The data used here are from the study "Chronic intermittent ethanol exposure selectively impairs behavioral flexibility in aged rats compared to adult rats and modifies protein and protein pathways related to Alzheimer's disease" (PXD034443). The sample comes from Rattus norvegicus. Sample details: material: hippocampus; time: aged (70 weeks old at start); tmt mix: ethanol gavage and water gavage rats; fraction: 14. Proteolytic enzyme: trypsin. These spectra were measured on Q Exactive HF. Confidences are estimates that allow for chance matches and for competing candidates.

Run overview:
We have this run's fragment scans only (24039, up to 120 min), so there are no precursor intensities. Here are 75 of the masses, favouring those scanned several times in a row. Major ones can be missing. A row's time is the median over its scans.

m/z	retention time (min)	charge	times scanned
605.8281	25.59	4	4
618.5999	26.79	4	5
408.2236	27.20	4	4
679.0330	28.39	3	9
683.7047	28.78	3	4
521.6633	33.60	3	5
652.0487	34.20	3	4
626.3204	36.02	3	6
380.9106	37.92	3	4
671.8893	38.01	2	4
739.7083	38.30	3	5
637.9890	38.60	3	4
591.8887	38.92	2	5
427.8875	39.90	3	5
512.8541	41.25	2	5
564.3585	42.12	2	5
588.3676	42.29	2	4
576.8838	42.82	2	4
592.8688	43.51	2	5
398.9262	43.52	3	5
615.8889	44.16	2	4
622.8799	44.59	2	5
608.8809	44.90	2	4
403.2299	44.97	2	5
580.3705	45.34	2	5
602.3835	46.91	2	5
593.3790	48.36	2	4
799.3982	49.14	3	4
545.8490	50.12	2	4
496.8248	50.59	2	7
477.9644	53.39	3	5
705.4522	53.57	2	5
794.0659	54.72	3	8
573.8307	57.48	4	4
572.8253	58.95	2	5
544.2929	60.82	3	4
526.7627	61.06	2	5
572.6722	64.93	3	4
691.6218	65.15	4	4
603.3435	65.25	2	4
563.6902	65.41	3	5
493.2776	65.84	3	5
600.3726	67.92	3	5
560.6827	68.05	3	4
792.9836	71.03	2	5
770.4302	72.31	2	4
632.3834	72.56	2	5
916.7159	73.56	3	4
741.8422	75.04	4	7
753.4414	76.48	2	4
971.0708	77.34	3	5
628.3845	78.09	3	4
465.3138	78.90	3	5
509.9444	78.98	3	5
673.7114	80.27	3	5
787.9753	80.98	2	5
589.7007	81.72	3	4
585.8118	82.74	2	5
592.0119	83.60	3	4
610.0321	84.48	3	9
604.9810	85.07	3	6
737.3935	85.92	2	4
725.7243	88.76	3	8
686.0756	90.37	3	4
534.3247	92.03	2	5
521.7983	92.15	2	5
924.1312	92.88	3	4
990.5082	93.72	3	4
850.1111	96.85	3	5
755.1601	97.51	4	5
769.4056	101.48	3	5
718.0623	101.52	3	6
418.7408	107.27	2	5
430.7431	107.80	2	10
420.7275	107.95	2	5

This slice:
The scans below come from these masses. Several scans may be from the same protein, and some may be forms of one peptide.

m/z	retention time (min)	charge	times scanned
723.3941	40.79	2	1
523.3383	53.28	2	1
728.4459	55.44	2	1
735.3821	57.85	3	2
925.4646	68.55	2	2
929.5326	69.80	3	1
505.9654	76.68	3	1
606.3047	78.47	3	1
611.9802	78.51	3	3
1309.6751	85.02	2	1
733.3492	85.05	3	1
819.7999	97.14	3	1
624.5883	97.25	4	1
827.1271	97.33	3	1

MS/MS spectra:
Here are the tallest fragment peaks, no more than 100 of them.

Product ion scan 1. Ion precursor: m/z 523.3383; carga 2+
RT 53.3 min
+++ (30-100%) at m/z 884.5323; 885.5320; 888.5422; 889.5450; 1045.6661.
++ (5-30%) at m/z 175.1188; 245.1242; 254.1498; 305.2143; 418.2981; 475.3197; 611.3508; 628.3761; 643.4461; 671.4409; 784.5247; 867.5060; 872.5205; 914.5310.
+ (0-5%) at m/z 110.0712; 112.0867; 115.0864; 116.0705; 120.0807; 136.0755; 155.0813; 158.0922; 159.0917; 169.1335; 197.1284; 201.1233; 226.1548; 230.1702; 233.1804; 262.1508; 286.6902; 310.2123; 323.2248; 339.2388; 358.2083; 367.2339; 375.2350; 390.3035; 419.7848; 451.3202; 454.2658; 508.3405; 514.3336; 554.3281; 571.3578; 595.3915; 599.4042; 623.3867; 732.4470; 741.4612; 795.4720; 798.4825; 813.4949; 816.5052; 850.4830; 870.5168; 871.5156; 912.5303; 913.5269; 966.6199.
Peak annotations: y1 +R = 175.1188, y2 +S = 262.1508, y3 +L = 375.2350, y5 +PV = 571.3578, y6 +G = 628.3761, b1 +[+304.2071]-L = 418.2981, b2 +G = 475.3197, b4 +PV = 671.4409, b5 +L = 784.5247, y1-NH3 = 158.0922, y2-NH3 = 245.1242, y3-NH3 = 358.2083, y5-NH3 = 554.3281, y6-NH3 = 611.3508, a1 = 390.3035, a4 = 643.4461, p-H2O(2+) = 514.3336, p = 1045.6661, Imm-R-NH3 = 112.0867, tag ion = 305.2143
Assignment: [+304.2071]-LGPVLSR (confidence 98%)
Source protein: SAM and SH3 domain containing 1 (Sash1, A0A8I6GLI1)

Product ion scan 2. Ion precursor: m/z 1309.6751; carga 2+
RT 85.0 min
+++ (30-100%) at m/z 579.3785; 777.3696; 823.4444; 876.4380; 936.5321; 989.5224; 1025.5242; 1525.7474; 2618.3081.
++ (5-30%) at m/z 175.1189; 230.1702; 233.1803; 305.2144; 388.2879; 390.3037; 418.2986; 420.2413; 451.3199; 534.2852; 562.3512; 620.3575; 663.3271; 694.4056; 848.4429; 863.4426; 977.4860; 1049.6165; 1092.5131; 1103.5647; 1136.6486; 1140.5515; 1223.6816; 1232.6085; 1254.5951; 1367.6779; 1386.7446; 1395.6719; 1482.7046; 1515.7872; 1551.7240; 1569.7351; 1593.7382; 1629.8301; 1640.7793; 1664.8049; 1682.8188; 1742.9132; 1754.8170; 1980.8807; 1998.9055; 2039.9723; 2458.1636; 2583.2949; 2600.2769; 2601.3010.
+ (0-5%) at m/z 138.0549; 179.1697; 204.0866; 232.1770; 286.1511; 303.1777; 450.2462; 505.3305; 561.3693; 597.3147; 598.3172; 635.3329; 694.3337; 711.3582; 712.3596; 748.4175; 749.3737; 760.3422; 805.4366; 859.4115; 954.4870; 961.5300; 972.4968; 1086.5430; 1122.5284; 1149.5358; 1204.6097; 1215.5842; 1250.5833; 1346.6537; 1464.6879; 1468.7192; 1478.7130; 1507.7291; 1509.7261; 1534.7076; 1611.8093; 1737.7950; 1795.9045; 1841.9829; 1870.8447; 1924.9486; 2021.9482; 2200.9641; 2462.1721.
Peak annotations: y1 +K[+304.2071] = 451.3199, y2 +Q = 579.3785, y3 +D = 694.4056, y4 +E = 823.4444, y5 +L = 936.5321, y6 +I = 1049.6165, y7 +S = 1136.6486, y8 +S = 1223.6816, y9 +Y = 1386.7446, y10 +E = 1515.7872, y11 +N = 1629.8301, y12 +I = 1742.9132, y13 +V = 1841.9829, b1 +[+304.2071]-D = 420.2413, b2 +N = 534.2852, b3 +E = 663.3271, b4 +N = 777.3696, b5 +V = 876.4380, b6 +I = 989.5224, b7 +N = 1103.5647, b8 +E = 1232.6085, b9 +Y = 1395.6719, b10 +S = 1482.7046, b11 +S = 1569.7351, b12 +I = 1682.8188, b13 +L = 1795.9045, b14 +E = 1924.9486, b15 +D = 2039.9723, y2-H2O = 561.3693, y2-NH3 = 562.3512, y4-H2O = 805.4366, y11-H2O = 1611.8093, y12-NH3(2+) = 863.4426, b4-NH3 = 760.3422, b5-NH3 = 859.4115, b6-NH3 = 972.4968, b7-NH3 = 1086.5430, b8-NH3 = 1215.5842, b10-H2O = 1464.6879, b11-H2O = 1551.7240, b12-H2O = 1664.8049, b15-H2O = 2021.9482, a3 = 635.3329, a4 = 749.3737, a5 = 848.4429, a6 = 961.5300, a8 = 1204.6097, a9 = 1367.6779, tag ion = 305.2144
Assignment: [+304.2071]-DNENVINEYSSILEDQK[+304.2071] (confidence 99%)
Source protein: Fibrinogen beta chain (Fgb, P14480)
Likely also present: [+304.2071]-ISDQDNDGTLNDAELNFFQR [z=2] - y1 = 175.1189, y2 = 303.1777, y3 = 450.2462, b2 = 505.3305, y4 = 597.3147, b3 = 620.3575, y5 = 711.3582, b4 = 748.4175, b6 = 977.4860, b7 = 1092.5131, b8 = 1149.5358, b9 = 1250.5833

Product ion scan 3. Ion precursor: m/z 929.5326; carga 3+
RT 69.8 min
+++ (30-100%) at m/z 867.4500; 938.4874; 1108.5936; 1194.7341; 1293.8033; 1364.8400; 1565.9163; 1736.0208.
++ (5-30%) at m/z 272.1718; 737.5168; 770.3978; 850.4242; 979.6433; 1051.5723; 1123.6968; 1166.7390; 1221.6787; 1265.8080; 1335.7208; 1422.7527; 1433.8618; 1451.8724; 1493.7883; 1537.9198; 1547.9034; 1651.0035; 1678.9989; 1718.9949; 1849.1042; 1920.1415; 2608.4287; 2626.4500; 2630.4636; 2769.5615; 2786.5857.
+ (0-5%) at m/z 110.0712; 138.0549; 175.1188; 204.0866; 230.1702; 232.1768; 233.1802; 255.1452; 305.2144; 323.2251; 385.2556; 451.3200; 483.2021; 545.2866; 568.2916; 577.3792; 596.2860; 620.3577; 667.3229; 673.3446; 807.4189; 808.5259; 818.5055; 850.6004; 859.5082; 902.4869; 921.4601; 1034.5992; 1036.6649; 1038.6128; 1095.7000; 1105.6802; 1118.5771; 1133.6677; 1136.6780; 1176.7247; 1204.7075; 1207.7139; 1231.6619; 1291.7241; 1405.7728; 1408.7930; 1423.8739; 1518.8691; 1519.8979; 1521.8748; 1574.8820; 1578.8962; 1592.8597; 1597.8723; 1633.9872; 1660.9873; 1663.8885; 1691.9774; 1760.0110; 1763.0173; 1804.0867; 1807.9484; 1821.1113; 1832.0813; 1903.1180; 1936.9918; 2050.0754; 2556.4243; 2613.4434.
Peak annotations: y1 +R = 175.1188, y2 +P = 272.1718, y3 +I = 385.2556, y4 +C[+57.0215] = 545.2866, y5 +Q = 673.3446, y6 +P = 770.3978, y7 +P = 867.4500, y8 +A = 938.4874, y9 +I = 1051.5723, y10 +G = 1108.5936, y11 +L = 1221.6787, y12 +N = 1335.7208, y13 +S = 1422.7527, y14 +A = 1493.7883, y15 +V = 1592.8597, y16 +A = 1663.8885, y18 +GS = 1807.9484, y19 +E = 1936.9918, y20 +L = 2050.0754, b1 +[+304.2071]-K[+304.2071] = 737.5168, b2 +L = 850.6004, b3 +E = 979.6433, b4 +G = 1036.6649, b5 +S = 1123.6968, b6 +A = 1194.7341, b7 +V = 1293.8033, b8 +A = 1364.8400, b9 +S = 1451.8724, b10 +N = 1565.9163, b11 +L = 1678.9989, b12 +G = 1736.0208, b13 +I = 1849.1042, b14 +A = 1920.1415, y2-NH3 = 255.1452, y7-NH3 = 850.4242, y8-NH3 = 921.4601, b5-H2O = 1105.6802, b6-H2O = 1176.7247, b9-H2O = 1433.8618, b10-H2O = 1547.9034, b11-H2O = 1660.9873, b12-NH3 = 1718.9949, b12-H2O(2+) = 859.5082, b13-NH3 = 1832.0813, b14-NH3 = 1903.1180, a5 = 1095.7000, a6 = 1166.7390, a7 = 1265.8080, a9 = 1423.8739, a10 = 1537.9198, a11 = 1651.0035, a13 = 1821.1113, p = 2786.5857, internal PPQC[+57.0215] = 483.2021, internal PPQC[+57.0215]I = 596.2860, tag ion = 305.2144
Assignment: [+304.2071]-K[+304.2071]LEGSAVASNLGIAPPQC[+57.0215]IPR (confidence 99%)
Source protein: SAM and SH3 domain containing 1 (Sash1, A0A8I6GLI1)

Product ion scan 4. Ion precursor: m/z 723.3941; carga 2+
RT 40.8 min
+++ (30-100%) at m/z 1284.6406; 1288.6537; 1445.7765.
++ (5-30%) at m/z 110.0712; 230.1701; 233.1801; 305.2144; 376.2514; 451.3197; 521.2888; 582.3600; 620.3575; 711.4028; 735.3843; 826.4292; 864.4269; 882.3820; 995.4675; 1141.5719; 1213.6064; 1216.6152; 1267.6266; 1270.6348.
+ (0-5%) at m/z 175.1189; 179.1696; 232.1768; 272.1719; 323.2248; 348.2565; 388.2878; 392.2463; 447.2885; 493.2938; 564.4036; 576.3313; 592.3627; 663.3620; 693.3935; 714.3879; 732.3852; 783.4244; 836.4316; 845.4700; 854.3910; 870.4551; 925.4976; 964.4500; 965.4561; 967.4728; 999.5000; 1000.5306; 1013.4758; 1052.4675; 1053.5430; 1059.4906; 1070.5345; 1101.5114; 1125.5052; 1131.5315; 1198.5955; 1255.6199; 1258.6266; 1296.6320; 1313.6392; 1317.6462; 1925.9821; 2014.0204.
Peak annotations: y1 +K[+304.2071] = 451.3197, y2 +M = 582.3600, y3 +E = 711.4028, y4 +D = 826.4292, y5 +V = 925.4976, b1 +[+304.2071]-S = 392.2463, b2 +E = 521.2888, b3 +V = 620.3575, b4 +D = 735.3843, b5 +E = 864.4269, b6 +M = 995.4675, y3-H2O = 693.3935, a2 = 493.2938, a3 = 592.3627, a5 = 836.4316, a6 = 967.4728, p-H2O(2+) = 714.3879, p = 1445.7765, tag ion = 305.2144
Assignment: [+304.2071]-SEVDEMK[+304.2071] (confidence 99%)
Source protein: Intraflagellar transport protein 81 homolog (Ift81, P83829)

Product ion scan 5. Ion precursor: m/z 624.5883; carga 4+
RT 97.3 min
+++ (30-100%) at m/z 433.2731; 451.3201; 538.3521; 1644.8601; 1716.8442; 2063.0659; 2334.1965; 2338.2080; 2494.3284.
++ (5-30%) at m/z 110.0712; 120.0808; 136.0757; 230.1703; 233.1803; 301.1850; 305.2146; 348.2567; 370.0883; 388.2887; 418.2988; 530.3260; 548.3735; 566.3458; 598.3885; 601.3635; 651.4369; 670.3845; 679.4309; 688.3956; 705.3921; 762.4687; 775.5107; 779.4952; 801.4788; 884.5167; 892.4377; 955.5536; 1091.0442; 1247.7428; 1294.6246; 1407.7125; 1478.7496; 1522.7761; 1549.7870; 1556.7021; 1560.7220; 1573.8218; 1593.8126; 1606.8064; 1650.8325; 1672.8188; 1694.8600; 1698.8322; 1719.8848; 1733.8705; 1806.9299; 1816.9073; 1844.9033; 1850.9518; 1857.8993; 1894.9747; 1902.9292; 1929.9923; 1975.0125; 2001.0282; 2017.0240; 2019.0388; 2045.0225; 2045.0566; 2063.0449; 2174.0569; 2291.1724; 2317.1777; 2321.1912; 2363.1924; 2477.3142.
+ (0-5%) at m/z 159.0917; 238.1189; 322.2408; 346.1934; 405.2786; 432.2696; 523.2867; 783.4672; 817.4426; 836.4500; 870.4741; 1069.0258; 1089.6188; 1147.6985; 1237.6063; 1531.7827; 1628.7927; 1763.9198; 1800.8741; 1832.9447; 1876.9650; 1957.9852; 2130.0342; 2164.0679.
Peak annotations: y1 +K[+304.2071] = 451.3201, y2 +S = 538.3521, y3 +L = 651.4369, y4 +Q = 779.4952, y8 = 1237.6063, y11 +ALT = 1522.7761, y12 +A = 1593.8126, y13 +T = 1694.8600, y15 +SL = 1894.9747, y17 +PA = 2063.0659, b1 +[+304.2071]-Q = 433.2731, b2 +P = 530.3260, b3 +A = 601.3635, b4 +S = 688.3956, b5 +L = 801.4788, b14 = 1716.8442, b15 +Q = 1844.9033, b16 +L = 1957.9852, b17 +S = 2045.0225, y4-NH3 = 762.4687, y15-H2O = 1876.9650, y17-H2O = 2045.0566, b4-H2O = 670.3845, b5-H2O = 783.4672, b6-H2O = 884.5167, b7-H2O = 955.5536, b14-H2O = 1698.8322, a1 = 405.2786, a15 = 1816.9073, a16 = 1929.9923, a17 = 2017.0240, Imm-Y = 136.0757, tag ion = 305.2146
Assignment: [+304.2071]-QPASLTAALTAAYDQLSK[+304.2071] with a calcium ion in place of two protons (+37.947 Da) (unlocalised) (confidence 90%)
Source protein: Microtubule-associated protein (Map4, A0A8I5ZRQ1)

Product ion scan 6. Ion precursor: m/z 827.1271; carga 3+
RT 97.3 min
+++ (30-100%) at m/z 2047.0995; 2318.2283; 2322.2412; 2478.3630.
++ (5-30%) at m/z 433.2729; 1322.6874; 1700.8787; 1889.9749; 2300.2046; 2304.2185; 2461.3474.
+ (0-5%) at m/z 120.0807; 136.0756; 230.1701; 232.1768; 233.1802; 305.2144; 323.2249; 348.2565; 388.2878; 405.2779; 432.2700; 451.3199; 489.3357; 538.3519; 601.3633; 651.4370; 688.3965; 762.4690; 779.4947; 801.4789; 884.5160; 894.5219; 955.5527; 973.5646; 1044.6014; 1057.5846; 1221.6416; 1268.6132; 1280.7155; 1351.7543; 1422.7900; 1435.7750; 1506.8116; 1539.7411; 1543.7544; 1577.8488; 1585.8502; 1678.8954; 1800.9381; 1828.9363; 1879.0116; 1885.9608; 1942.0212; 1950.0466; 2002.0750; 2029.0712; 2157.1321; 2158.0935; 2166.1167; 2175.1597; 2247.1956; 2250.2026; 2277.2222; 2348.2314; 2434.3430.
Peak annotations: none
Assignment: unknown

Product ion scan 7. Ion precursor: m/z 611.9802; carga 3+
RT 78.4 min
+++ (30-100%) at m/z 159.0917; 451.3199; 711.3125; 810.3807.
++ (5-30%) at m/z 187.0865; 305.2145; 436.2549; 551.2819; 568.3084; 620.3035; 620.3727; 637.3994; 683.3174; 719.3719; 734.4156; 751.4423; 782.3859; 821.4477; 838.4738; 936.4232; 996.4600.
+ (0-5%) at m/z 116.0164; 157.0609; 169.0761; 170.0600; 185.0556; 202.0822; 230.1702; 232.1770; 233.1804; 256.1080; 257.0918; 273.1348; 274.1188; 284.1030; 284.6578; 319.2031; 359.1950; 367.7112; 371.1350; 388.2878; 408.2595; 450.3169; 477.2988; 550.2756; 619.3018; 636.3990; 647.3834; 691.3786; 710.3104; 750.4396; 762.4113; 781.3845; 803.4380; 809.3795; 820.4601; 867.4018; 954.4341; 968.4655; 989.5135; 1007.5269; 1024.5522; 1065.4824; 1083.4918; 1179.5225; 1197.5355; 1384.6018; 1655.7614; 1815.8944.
Peak annotations: y1 +K[+304.2071] = 451.3199, y2 +W = 637.3994, y2(2+) = 319.2031, y3 +N = 751.4423, y4 +S = 838.4738, y5 +W = 1024.5522, b1 +[+304.2071]-M = 436.2549, b2 +D = 551.2819, b3 +C[+57.0215] = 711.3125, b4 +V = 810.3807, b5 +W = 996.4600, b6 +S = 1083.4918, b7 +N = 1197.5355, y2-NH3 = 620.3727, y3-NH3 = 734.4156, y3-NH3(2+) = 367.7112, y4-H2O = 820.4601, y4-NH3 = 821.4477, y5-NH3 = 1007.5269, b6-H2O = 1065.4824, b7-H2O = 1179.5225, a1 = 408.2595, a3 = 683.3174, a4 = 782.3859, a5 = 968.4655, internal SN = 202.0822, internal WS-H2O = 256.1080, internal WS = 274.1188, Imm-W = 159.0917, tag ion = 305.2145
Assignment: [+304.2071]-MDC[+57.0215]VWSNWK[+304.2071] (confidence 99%)
Source protein: Isoform RTN1-S of Reticulon-1 (Rtn1, Q64548-2)

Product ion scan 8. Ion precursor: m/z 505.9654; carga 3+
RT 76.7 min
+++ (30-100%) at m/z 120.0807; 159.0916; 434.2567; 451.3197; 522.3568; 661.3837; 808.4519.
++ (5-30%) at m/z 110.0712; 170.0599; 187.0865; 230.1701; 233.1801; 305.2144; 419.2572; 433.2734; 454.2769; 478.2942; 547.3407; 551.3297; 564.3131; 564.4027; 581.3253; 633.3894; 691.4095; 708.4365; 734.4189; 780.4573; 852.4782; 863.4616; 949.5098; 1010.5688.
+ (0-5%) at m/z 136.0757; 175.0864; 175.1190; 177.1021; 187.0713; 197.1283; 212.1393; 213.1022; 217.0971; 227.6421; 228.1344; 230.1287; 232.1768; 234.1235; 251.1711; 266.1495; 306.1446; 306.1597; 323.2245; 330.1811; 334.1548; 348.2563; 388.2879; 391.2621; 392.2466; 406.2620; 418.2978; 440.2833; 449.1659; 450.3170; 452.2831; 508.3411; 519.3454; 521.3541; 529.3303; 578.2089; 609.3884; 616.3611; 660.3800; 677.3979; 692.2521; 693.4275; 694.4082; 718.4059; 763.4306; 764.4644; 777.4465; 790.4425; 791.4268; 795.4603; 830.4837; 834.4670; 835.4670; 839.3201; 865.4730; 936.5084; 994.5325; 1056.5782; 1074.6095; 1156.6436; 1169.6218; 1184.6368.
Peak annotations: y1 +K[+304.2071] = 451.3197, y2 +A = 522.3568, y3 +W = 708.4365, b1 +[+304.2071]-E = 434.2567, b2 +L = 547.3407, b3 +N = 661.3837, b4 +F = 808.4519, b5 +W = 994.5325, y3-NH3 = 691.4095, b2-H2O = 529.3303, b4-H2O = 790.4425, b4-NH3 = 791.4268, a1 = 406.2620, a2 = 519.3454, a3 = 633.3894, a4 = 780.4573, internal LN = 228.1344, internal FW-CO = 306.1597, internal FW = 334.1548, Imm-F = 120.0807, Imm-W = 159.0916, tag ion = 305.2144
Assignment: [+304.2071]-ELNFWAK[+304.2071] (confidence 98%)
Source protein: Mitochondrial disaggregase (Clpb, Q9WTT2)

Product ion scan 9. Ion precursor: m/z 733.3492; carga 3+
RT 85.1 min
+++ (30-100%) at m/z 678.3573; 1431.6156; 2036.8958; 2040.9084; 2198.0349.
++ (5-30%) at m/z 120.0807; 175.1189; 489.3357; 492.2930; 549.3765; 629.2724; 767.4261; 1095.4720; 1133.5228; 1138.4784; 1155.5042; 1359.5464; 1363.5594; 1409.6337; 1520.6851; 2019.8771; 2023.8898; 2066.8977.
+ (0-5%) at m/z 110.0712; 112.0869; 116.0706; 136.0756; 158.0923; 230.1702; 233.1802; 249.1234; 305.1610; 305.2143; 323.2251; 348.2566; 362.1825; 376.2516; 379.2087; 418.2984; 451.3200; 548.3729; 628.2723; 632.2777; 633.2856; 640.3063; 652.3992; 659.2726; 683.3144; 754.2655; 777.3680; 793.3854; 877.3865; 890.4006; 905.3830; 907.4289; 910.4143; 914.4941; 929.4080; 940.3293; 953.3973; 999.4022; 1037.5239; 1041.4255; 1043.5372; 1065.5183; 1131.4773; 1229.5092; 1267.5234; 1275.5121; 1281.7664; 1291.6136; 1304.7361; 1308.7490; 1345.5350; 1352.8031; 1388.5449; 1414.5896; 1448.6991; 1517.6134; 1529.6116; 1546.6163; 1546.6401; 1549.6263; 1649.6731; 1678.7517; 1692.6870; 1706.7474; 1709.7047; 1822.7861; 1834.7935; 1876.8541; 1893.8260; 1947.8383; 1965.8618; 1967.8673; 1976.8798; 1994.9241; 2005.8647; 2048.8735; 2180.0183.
Peak annotations: y1 +R = 175.1189, y3 +GF = 379.2087, y4 +L = 492.2930, y6 +GE = 678.3573, y7 +D = 793.3854, y8 +N = 907.4289, y10 +PE[+21.9819] = 1155.5042, y12 +FE = 1431.6156, y13 +D = 1546.6401, y14 +Y = 1709.7047, y15 +L = 1822.7861, b1 +[+304.2071]-A = 376.2516, b2 +L = 489.3357, b3 +Y = 652.3992, b4 +D = 767.4261, b5 +F = 914.4941, b6 +E = 1043.5372, b8 +PE[+21.9819] = 1291.6136, b10 +ND = 1520.6851, b12 +GE = 1706.7474, b14 +LG = 1876.8541, y1-NH3 = 158.0923, y2-NH3 = 305.1610, y3-NH3 = 362.1825, y8-NH3 = 890.4006, y9-NH3 = 1041.4255, y10-NH3 = 1138.4784, y11-NH3 = 1267.5234, y12-NH3 = 1414.5896, y13-NH3 = 1529.6116, y14-NH3 = 1692.6870, a1 = 348.2566, a12 = 1678.7517, p = 2198.0349, Imm-R-NH3 = 112.0869, Imm-F = 120.0807, Imm-Y = 136.0756, tag ion = 305.2143
Assignment: [+304.2071]-ALYDFEPENDGELGFR with a sodium ion in place of a proton (+21.982 Da); the site is not settled (confidence 90%)
Source protein: Endophilin-A2 (Sh3gl1, O35964)

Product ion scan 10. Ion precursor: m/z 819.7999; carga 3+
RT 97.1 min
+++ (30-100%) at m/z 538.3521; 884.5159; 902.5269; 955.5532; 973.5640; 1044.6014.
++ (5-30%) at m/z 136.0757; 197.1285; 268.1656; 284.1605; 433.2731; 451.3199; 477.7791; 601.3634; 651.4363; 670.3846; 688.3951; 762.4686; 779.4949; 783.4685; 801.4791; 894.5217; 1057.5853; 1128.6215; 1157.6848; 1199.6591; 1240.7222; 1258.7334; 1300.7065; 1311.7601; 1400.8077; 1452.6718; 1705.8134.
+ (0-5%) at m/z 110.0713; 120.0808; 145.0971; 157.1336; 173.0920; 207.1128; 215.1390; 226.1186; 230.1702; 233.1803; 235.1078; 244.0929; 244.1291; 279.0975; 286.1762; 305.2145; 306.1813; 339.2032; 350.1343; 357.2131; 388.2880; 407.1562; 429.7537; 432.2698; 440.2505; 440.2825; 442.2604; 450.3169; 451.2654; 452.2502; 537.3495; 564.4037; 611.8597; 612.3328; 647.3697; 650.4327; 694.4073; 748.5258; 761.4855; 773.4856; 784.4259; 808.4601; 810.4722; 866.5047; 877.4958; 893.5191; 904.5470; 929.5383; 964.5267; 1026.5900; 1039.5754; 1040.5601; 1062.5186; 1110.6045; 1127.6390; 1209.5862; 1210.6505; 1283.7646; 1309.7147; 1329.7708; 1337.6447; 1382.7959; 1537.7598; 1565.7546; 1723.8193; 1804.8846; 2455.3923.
Relative to scan 5, this peptide measures about 37.95 Da lighter. The peaks in common include that scan's b1, b3, b4, b5, y1, y2, y3 and y4. Shifted by that mass: that scan's y8 to 1199.6591.
Peak annotations: y1 +K[+304.2071] = 451.3199, y2 +S = 538.3521, y3 +L = 651.4363, y4 +Q = 779.4949, y5 +D = 894.5217, y6 +Y = 1057.5853, y7 +A = 1128.6215, y8 +A = 1199.6591, y9 +T = 1300.7065, b1 +[+304.2071]-Q = 433.2731, b3 +PA = 601.3634, b4 +S = 688.3951, b5 +L = 801.4791, b6 +T = 902.5269, b7 +A = 973.5640, b8 +A = 1044.6014, b9 +L = 1157.6848, b10 +T = 1258.7334, b11 +A = 1329.7708, b12 +A = 1400.8077, y4-H2O = 761.4855, y4-NH3 = 762.4686, y5-NH3 = 877.4958, y6-H2O = 1039.5754, y6-NH3 = 1040.5601, y7-H2O = 1110.6045, b4-H2O = 670.3846, b5-H2O = 783.4685, b6-H2O = 884.5159, b7-H2O = 955.5532, b8-H2O = 1026.5900, b10-H2O = 1240.7222, b11-H2O = 1311.7601, b12-H2O = 1382.7959, a5 = 773.4856, internal TA-CO = 145.0971, internal TA = 173.0920, internal LT-H2O = 197.1285, internal AY-CO = 207.1128, internal LT = 215.1390, internal TAA-H2O = 226.1186, internal AY = 235.1078, internal DQ = 244.0929, internal TAA = 244.1291, internal LTA-H2O = 268.1656, internal YD = 279.0975, internal LTA = 286.1762, internal AYD = 350.1343, internal LTAA = 357.2131, internal YDQ = 407.1562, Imm-Y = 136.0757, tag ion = 305.2145
Assignment: [+304.2071]-QPASLTAALTAAYDQLSK[+304.2071] (confidence 99%)
Source protein: Microtubule-associated protein (Map4, A0A8I5ZRQ1)

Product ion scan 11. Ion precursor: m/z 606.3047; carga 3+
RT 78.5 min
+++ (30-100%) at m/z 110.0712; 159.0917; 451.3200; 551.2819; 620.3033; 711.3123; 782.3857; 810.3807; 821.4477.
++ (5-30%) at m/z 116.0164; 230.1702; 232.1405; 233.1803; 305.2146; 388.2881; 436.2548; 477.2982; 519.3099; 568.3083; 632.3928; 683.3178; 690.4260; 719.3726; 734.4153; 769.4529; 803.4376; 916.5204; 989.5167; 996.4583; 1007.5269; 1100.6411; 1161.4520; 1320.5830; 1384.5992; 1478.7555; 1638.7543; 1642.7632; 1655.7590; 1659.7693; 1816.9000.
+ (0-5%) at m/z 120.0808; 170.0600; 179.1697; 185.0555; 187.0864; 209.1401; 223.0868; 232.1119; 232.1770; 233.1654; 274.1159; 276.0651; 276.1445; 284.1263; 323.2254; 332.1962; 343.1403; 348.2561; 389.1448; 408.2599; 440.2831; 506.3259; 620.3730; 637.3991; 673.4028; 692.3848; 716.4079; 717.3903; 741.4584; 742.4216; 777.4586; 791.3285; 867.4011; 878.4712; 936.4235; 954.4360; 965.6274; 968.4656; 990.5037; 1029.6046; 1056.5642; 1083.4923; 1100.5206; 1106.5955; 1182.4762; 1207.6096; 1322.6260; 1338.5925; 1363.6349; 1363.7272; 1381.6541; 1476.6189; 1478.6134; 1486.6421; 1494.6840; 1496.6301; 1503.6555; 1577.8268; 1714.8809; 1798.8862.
Against scan 7, the neutral mass is about 17.03 Da lighter. Recurring here: scan 7's b1, b2, b3, b4, b5, b6, y1 and y2. Moved by the same mass: scan 7's y3 to 734.4153, y4 to 821.4477, y5 to 1007.5269.
Peak annotations: y1 +K[+304.2071] = 451.3200, y2 +W = 637.3991, y3 +N[-17.0265] = 734.4153, y4 +S = 821.4477, y5 +W = 1007.5269, y6 +V = 1106.5955, y8 +DC[+57.0215] = 1381.6541, b1 +[+304.2071]-M = 436.2548, b2 +D = 551.2819, b3 +C[+57.0215] = 711.3123, b4 +V = 810.3807, b5 +W = 996.4583, b6 +S = 1083.4923, y2-NH3 = 620.3730, y3-H2O = 716.4079, y3-NH3 = 717.3903, y4-H2O = 803.4376, y5-H2O = 989.5167, y5-NH3 = 990.5037, y8-H2O = 1363.6349, a1 = 408.2599, a3 = 683.3178, a4 = 782.3857, a5 = 968.4656, p = 1816.9000, internal SN[-17.0265] = 185.0555, internal DC[+57.0215] = 276.0651, Imm-W = 159.0917, tag ion = 305.2146
Assignment: [+304.2071]-MDC[+57.0215]VWSN[-17.0265]WK[+304.2071] (confidence 90%)
Source protein: Isoform RTN1-S of Reticulon-1 (Rtn1, Q64548-2)

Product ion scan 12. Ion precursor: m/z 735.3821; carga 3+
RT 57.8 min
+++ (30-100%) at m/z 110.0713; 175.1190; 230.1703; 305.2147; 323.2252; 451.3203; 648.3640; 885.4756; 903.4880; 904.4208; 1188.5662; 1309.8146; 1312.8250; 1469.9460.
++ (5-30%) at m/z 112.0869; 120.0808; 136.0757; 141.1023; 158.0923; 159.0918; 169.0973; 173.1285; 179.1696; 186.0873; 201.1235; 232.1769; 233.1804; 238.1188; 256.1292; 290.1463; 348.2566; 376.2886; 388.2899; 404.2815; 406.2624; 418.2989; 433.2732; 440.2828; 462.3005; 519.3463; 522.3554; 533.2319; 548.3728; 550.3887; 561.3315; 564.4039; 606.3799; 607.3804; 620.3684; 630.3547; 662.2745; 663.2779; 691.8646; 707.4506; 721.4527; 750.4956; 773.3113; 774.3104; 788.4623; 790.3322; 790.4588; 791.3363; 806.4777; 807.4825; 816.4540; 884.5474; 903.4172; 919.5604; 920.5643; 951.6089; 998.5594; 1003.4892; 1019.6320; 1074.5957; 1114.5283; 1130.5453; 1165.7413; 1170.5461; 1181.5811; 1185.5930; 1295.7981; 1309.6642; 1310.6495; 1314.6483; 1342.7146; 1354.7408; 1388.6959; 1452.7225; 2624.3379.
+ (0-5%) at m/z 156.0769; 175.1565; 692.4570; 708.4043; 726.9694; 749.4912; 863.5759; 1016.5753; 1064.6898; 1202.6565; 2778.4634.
Peak annotations: y1 +R = 175.1190, y2 +D = 290.1463, y5 +GGE = 533.2319, y6 +E = 662.2745, y7 +Q = 790.3322, y8 +I = 903.4172, y10 +QV = 1130.5453, b1 +[+304.2071]-Q = 433.2732, b2 +Q = 561.3315, b3 +S = 648.3640, b5 +PA = 816.4540, b6 +S = 903.4880, b7 +I = 1016.5753, y1-NH3 = 158.0923, y7-NH3 = 773.3113, y11-NH3 = 1170.5461, b3-H2O = 630.3547, b6-H2O = 885.4756, b7-H2O = 998.5594, a3 = 620.3684, a5 = 788.4623, internal SPA-H2O = 238.1188, internal SPA = 256.1292, Imm-R-NH3 = 112.0869, tag ion = 305.2147, y6 13C = 663.2779, y7-NH3 13C = 774.3104, y7 13C = 791.3363, y8 13C = 904.4208
Assignment: [+304.2071]-QQSPASIGQVIQEGGEDR selected as M+1 (confidence 99%)
Source protein: Intraflagellar transport protein 81 homolog (Ift81, P83829)

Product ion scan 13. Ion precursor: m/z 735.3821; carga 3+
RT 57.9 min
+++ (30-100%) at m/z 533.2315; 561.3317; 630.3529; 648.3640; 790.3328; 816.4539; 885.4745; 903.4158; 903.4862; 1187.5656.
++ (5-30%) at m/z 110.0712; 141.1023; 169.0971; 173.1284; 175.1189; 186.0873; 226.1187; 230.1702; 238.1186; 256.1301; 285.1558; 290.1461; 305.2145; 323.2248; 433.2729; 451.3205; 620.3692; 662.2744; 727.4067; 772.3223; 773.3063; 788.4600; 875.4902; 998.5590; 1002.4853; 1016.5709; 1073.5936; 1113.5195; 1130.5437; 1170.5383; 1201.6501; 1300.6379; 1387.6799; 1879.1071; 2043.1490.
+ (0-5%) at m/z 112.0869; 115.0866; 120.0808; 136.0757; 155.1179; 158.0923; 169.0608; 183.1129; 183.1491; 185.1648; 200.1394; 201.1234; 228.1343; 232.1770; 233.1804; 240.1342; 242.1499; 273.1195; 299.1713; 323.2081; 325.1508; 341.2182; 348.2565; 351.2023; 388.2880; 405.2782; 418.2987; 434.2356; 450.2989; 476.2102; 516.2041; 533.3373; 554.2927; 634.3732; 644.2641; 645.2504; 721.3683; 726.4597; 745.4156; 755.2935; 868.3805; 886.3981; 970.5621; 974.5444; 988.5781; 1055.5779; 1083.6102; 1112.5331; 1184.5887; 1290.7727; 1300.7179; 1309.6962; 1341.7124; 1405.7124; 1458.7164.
Peak annotations: y1 +R = 175.1189, y2 +D = 290.1461, y4 +GE = 476.2102, y5 +G = 533.2315, y6 +E = 662.2744, y7 +Q = 790.3328, y8 +I = 903.4158, y9 +V = 1002.4853, y10 +Q = 1130.5437, y11 +G = 1187.5656, y12 +I = 1300.6379, y13 +S = 1387.6799, y14 +A = 1458.7164, b1 +[+304.2071]-Q = 433.2729, b2 +Q = 561.3317, b3 +S = 648.3640, b4 +P = 745.4156, b5 +A = 816.4539, b6 +S = 903.4862, b7 +I = 1016.5709, b8 +G = 1073.5936, b9 +Q = 1201.6501, b10 +V = 1300.7179, y1-NH3 = 158.0923, y2-NH3 = 273.1195, y5-NH3 = 516.2041, y6-H2O = 644.2641, y6-NH3 = 645.2504, y7-H2O = 772.3223, y7-NH3 = 773.3063, y8-NH3 = 886.3981, y10-H2O = 1112.5331, y10-NH3 = 1113.5195, y11-NH3 = 1170.5383, b3-H2O = 630.3529, b4-H2O = 727.4067, b6-H2O = 885.4745, b7-H2O = 998.5590, b8-H2O = 1055.5779, a1 = 405.2782, a2 = 533.3373, a3 = 620.3692, a5 = 788.4600, a6 = 875.4902, a7 = 988.5781, internal PA-CO = 141.1023, internal PA = 169.0971, internal SI-CO = 173.1284, internal SI-H2O = 183.1129, internal GQ = 186.0873, internal QV-CO = 200.1394, internal SI = 201.1234, internal QV = 228.1343, internal SPA-H2O = 238.1186, internal IQ = 242.1499, internal SPA = 256.1301, internal GQV = 285.1558, internal IGQ = 299.1713, internal QVI = 341.2182, internal PASIGQ = 554.2927, Imm-R-NH3 = 112.0869, tag ion = 305.2145
Assignment: [+304.2071]-QQSPASIGQVIQEGGEDR selected as M+1 (confidence 99%)
Source protein: Intraflagellar transport protein 81 homolog (Ift81, P83829)

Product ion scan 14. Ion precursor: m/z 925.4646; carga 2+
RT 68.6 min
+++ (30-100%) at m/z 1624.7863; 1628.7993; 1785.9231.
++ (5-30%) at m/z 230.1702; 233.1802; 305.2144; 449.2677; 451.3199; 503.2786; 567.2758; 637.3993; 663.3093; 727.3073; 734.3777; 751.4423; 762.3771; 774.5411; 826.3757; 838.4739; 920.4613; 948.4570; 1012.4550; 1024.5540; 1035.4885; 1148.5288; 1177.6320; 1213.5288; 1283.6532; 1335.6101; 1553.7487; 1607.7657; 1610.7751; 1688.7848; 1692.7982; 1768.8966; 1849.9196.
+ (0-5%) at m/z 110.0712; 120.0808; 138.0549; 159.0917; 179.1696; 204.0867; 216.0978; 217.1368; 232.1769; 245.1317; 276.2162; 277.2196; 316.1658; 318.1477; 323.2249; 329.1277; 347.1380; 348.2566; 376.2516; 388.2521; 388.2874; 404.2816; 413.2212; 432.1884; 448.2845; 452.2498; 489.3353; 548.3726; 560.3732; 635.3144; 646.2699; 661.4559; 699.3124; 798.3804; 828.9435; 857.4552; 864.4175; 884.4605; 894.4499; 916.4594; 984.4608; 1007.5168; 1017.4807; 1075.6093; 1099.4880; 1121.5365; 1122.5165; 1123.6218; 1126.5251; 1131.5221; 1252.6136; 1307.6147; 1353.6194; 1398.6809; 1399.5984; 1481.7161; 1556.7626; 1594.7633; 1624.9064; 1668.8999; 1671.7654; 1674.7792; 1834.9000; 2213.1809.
Compared with scan 7, the neutral mass is about 16.00 Da heavier. Shared peaks include that scan's y1, y2, y3, y4 and y5. Moved by the same mass: scan 7's b1 to 452.2498, b2 to 567.2758, b3 to 727.3073, b4 to 826.3757, b5 to 1012.4550.
Peak annotations: y1 +K[+304.2071] = 451.3199, y2 +W = 637.3993, y3 +N = 751.4423, y4 +S = 838.4739, y5 +W = 1024.5540, y6 +V = 1123.6218, y7 +C[+57.0215] = 1283.6532, y8 +D = 1398.6809, b1 +[+304.2071]-M[+15.9949] = 452.2498, b2 +D = 567.2758, b3 +C[+57.0215] = 727.3073, b4 +V = 826.3757, b5 +W = 1012.4550, b6 +S = 1099.4880, b7 +N = 1213.5288, b8 +W = 1399.5984, b2-CH4SO = 503.2786, b3-CH4SO = 663.3093, b4-CH4SO = 762.3771, b5-CH4SO = 948.4570, b6-CH4SO = 1035.4885, b8-CH4SO = 1335.6101, a3 = 699.3124, a4 = 798.3804, a5 = 984.4608, p-H2O(2+) = 916.4594, p = 1849.9196, Imm-W = 159.0917, tag ion = 305.2144
Assignment: [+304.2071]-M[+15.9949]DC[+57.0215]VWSNWK[+304.2071] (confidence 99%)
Source protein: Isoform RTN1-S of Reticulon-1 (Rtn1, Q64548-2)

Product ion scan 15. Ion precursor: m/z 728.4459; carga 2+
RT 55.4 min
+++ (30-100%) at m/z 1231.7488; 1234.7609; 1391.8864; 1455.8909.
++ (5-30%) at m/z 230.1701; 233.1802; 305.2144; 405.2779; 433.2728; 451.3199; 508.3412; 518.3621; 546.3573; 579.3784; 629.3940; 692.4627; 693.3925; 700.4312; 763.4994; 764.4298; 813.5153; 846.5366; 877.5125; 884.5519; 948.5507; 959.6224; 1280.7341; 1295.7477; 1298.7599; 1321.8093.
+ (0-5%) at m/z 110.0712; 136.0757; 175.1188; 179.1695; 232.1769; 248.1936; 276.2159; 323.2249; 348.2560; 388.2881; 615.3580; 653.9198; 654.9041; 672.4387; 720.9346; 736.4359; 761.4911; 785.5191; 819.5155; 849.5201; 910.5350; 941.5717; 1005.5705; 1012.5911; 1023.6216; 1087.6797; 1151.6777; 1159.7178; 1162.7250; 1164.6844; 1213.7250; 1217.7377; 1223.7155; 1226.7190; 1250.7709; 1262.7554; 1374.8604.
Peak annotations: y1 +K[+304.2071] = 451.3199, y2 +G = 508.3412, y3 +A = 579.3784, y4 +L = 692.4627, y5 +A = 763.4994, y6 +M[+15.9949] = 910.5350, y7 +L = 1023.6216, b1 +[+304.2071]-Q = 433.2728, b2 +L = 546.3573, b3 +M[+15.9949] = 693.3925, b4 +A = 764.4298, b5 +L = 877.5125, b6 +A = 948.5507, b7 +G = 1005.5705, y6-CH4SO = 846.5366, y7-CH4SO = 959.6224, b3-CH4SO = 629.3940, b4-CH4SO = 700.4312, b5-CH4SO = 813.5153, b6-CH4SO = 884.5519, b7-CH4SO = 941.5717, a1 = 405.2779, a2 = 518.3621, a4 = 736.4359, a5 = 849.5201, p = 1455.8909, tag ion = 305.2144
Assignment: [+304.2071]-QLM[+15.9949]ALAGK[+304.2071] (confidence 99%)
Source protein: Microtubule-associated protein (Map4, A0A8I5ZRQ1)

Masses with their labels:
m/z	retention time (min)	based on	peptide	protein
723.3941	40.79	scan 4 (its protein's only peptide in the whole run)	[+304.2071]-SEVDEMK[+304.2071]	Ift81 (rests on one peptide)
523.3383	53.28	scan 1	[+304.2071]-LGPVLSR	Sash1
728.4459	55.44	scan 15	[+304.2071]-QLM[+15.9949]ALAGK[+304.2071]	Map4
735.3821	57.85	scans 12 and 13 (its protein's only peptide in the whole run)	[+304.2071]-QQSPASIGQVIQEGGEDR selected as M+1	Ift81 (rests on one peptide)
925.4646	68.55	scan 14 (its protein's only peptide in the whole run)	[+304.2071]-M[+15.9949]DC[+57.0215]VWSNWK[+304.2071]	Rtn1 (rests on one peptide)
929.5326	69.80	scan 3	[+304.2071]-K[+304.2071]LEGSAVASNLGIAPPQC[+57.0215]IPR	Sash1
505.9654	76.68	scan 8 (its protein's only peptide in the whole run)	[+304.2071]-ELNFWAK[+304.2071]	Clpb (rests on one peptide)
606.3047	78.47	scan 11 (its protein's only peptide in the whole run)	[+304.2071]-MDC[+57.0215]VWSN[-17.0265]WK[+304.2071]	Rtn1 (rests on one peptide)
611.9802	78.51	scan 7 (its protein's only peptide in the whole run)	[+304.2071]-MDC[+57.0215]VWSNWK[+304.2071]	Rtn1 (rests on one peptide)
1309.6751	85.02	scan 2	[+304.2071]-DNENVINEYSSILEDQK[+304.2071]	Fgb
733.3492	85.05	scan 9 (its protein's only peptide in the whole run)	[+304.2071]-ALYDFEPENDGELGFR with a sodium ion in place of a proton (+21.982 Da) (unlocalised)	Sh3gl1 (rests on one peptide)
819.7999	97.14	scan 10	[+304.2071]-QPASLTAALTAAYDQLSK[+304.2071]	Map4
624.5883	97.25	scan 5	[+304.2071]-QPASLTAALTAAYDQLSK[+304.2071] plus a calcium ion in place of two protons (+37.947 Da), site not determined	Map4
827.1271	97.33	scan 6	unlabelled	-

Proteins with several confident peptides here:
- Scans 1 and 3: 2 peptides of SAM and SH3 domain containing 1 (Sash1, A0A8I6GLI1). These scans cover residues 1068-1088 and 1227-1233 of its 1397 residues.
- Scans 4, 12 and 13: 2 peptides of Intraflagellar transport protein 81 homolog (Ift81, P83829). These scans cover residues 473-479 and 655-672 of its 675 residues.
- Scans 5, 10 and 15: 2 peptides of Microtubule-associated protein (Map4, A0A8I5ZRQ1). These scans cover residues 7-24 and 461-468 of its 904 residues.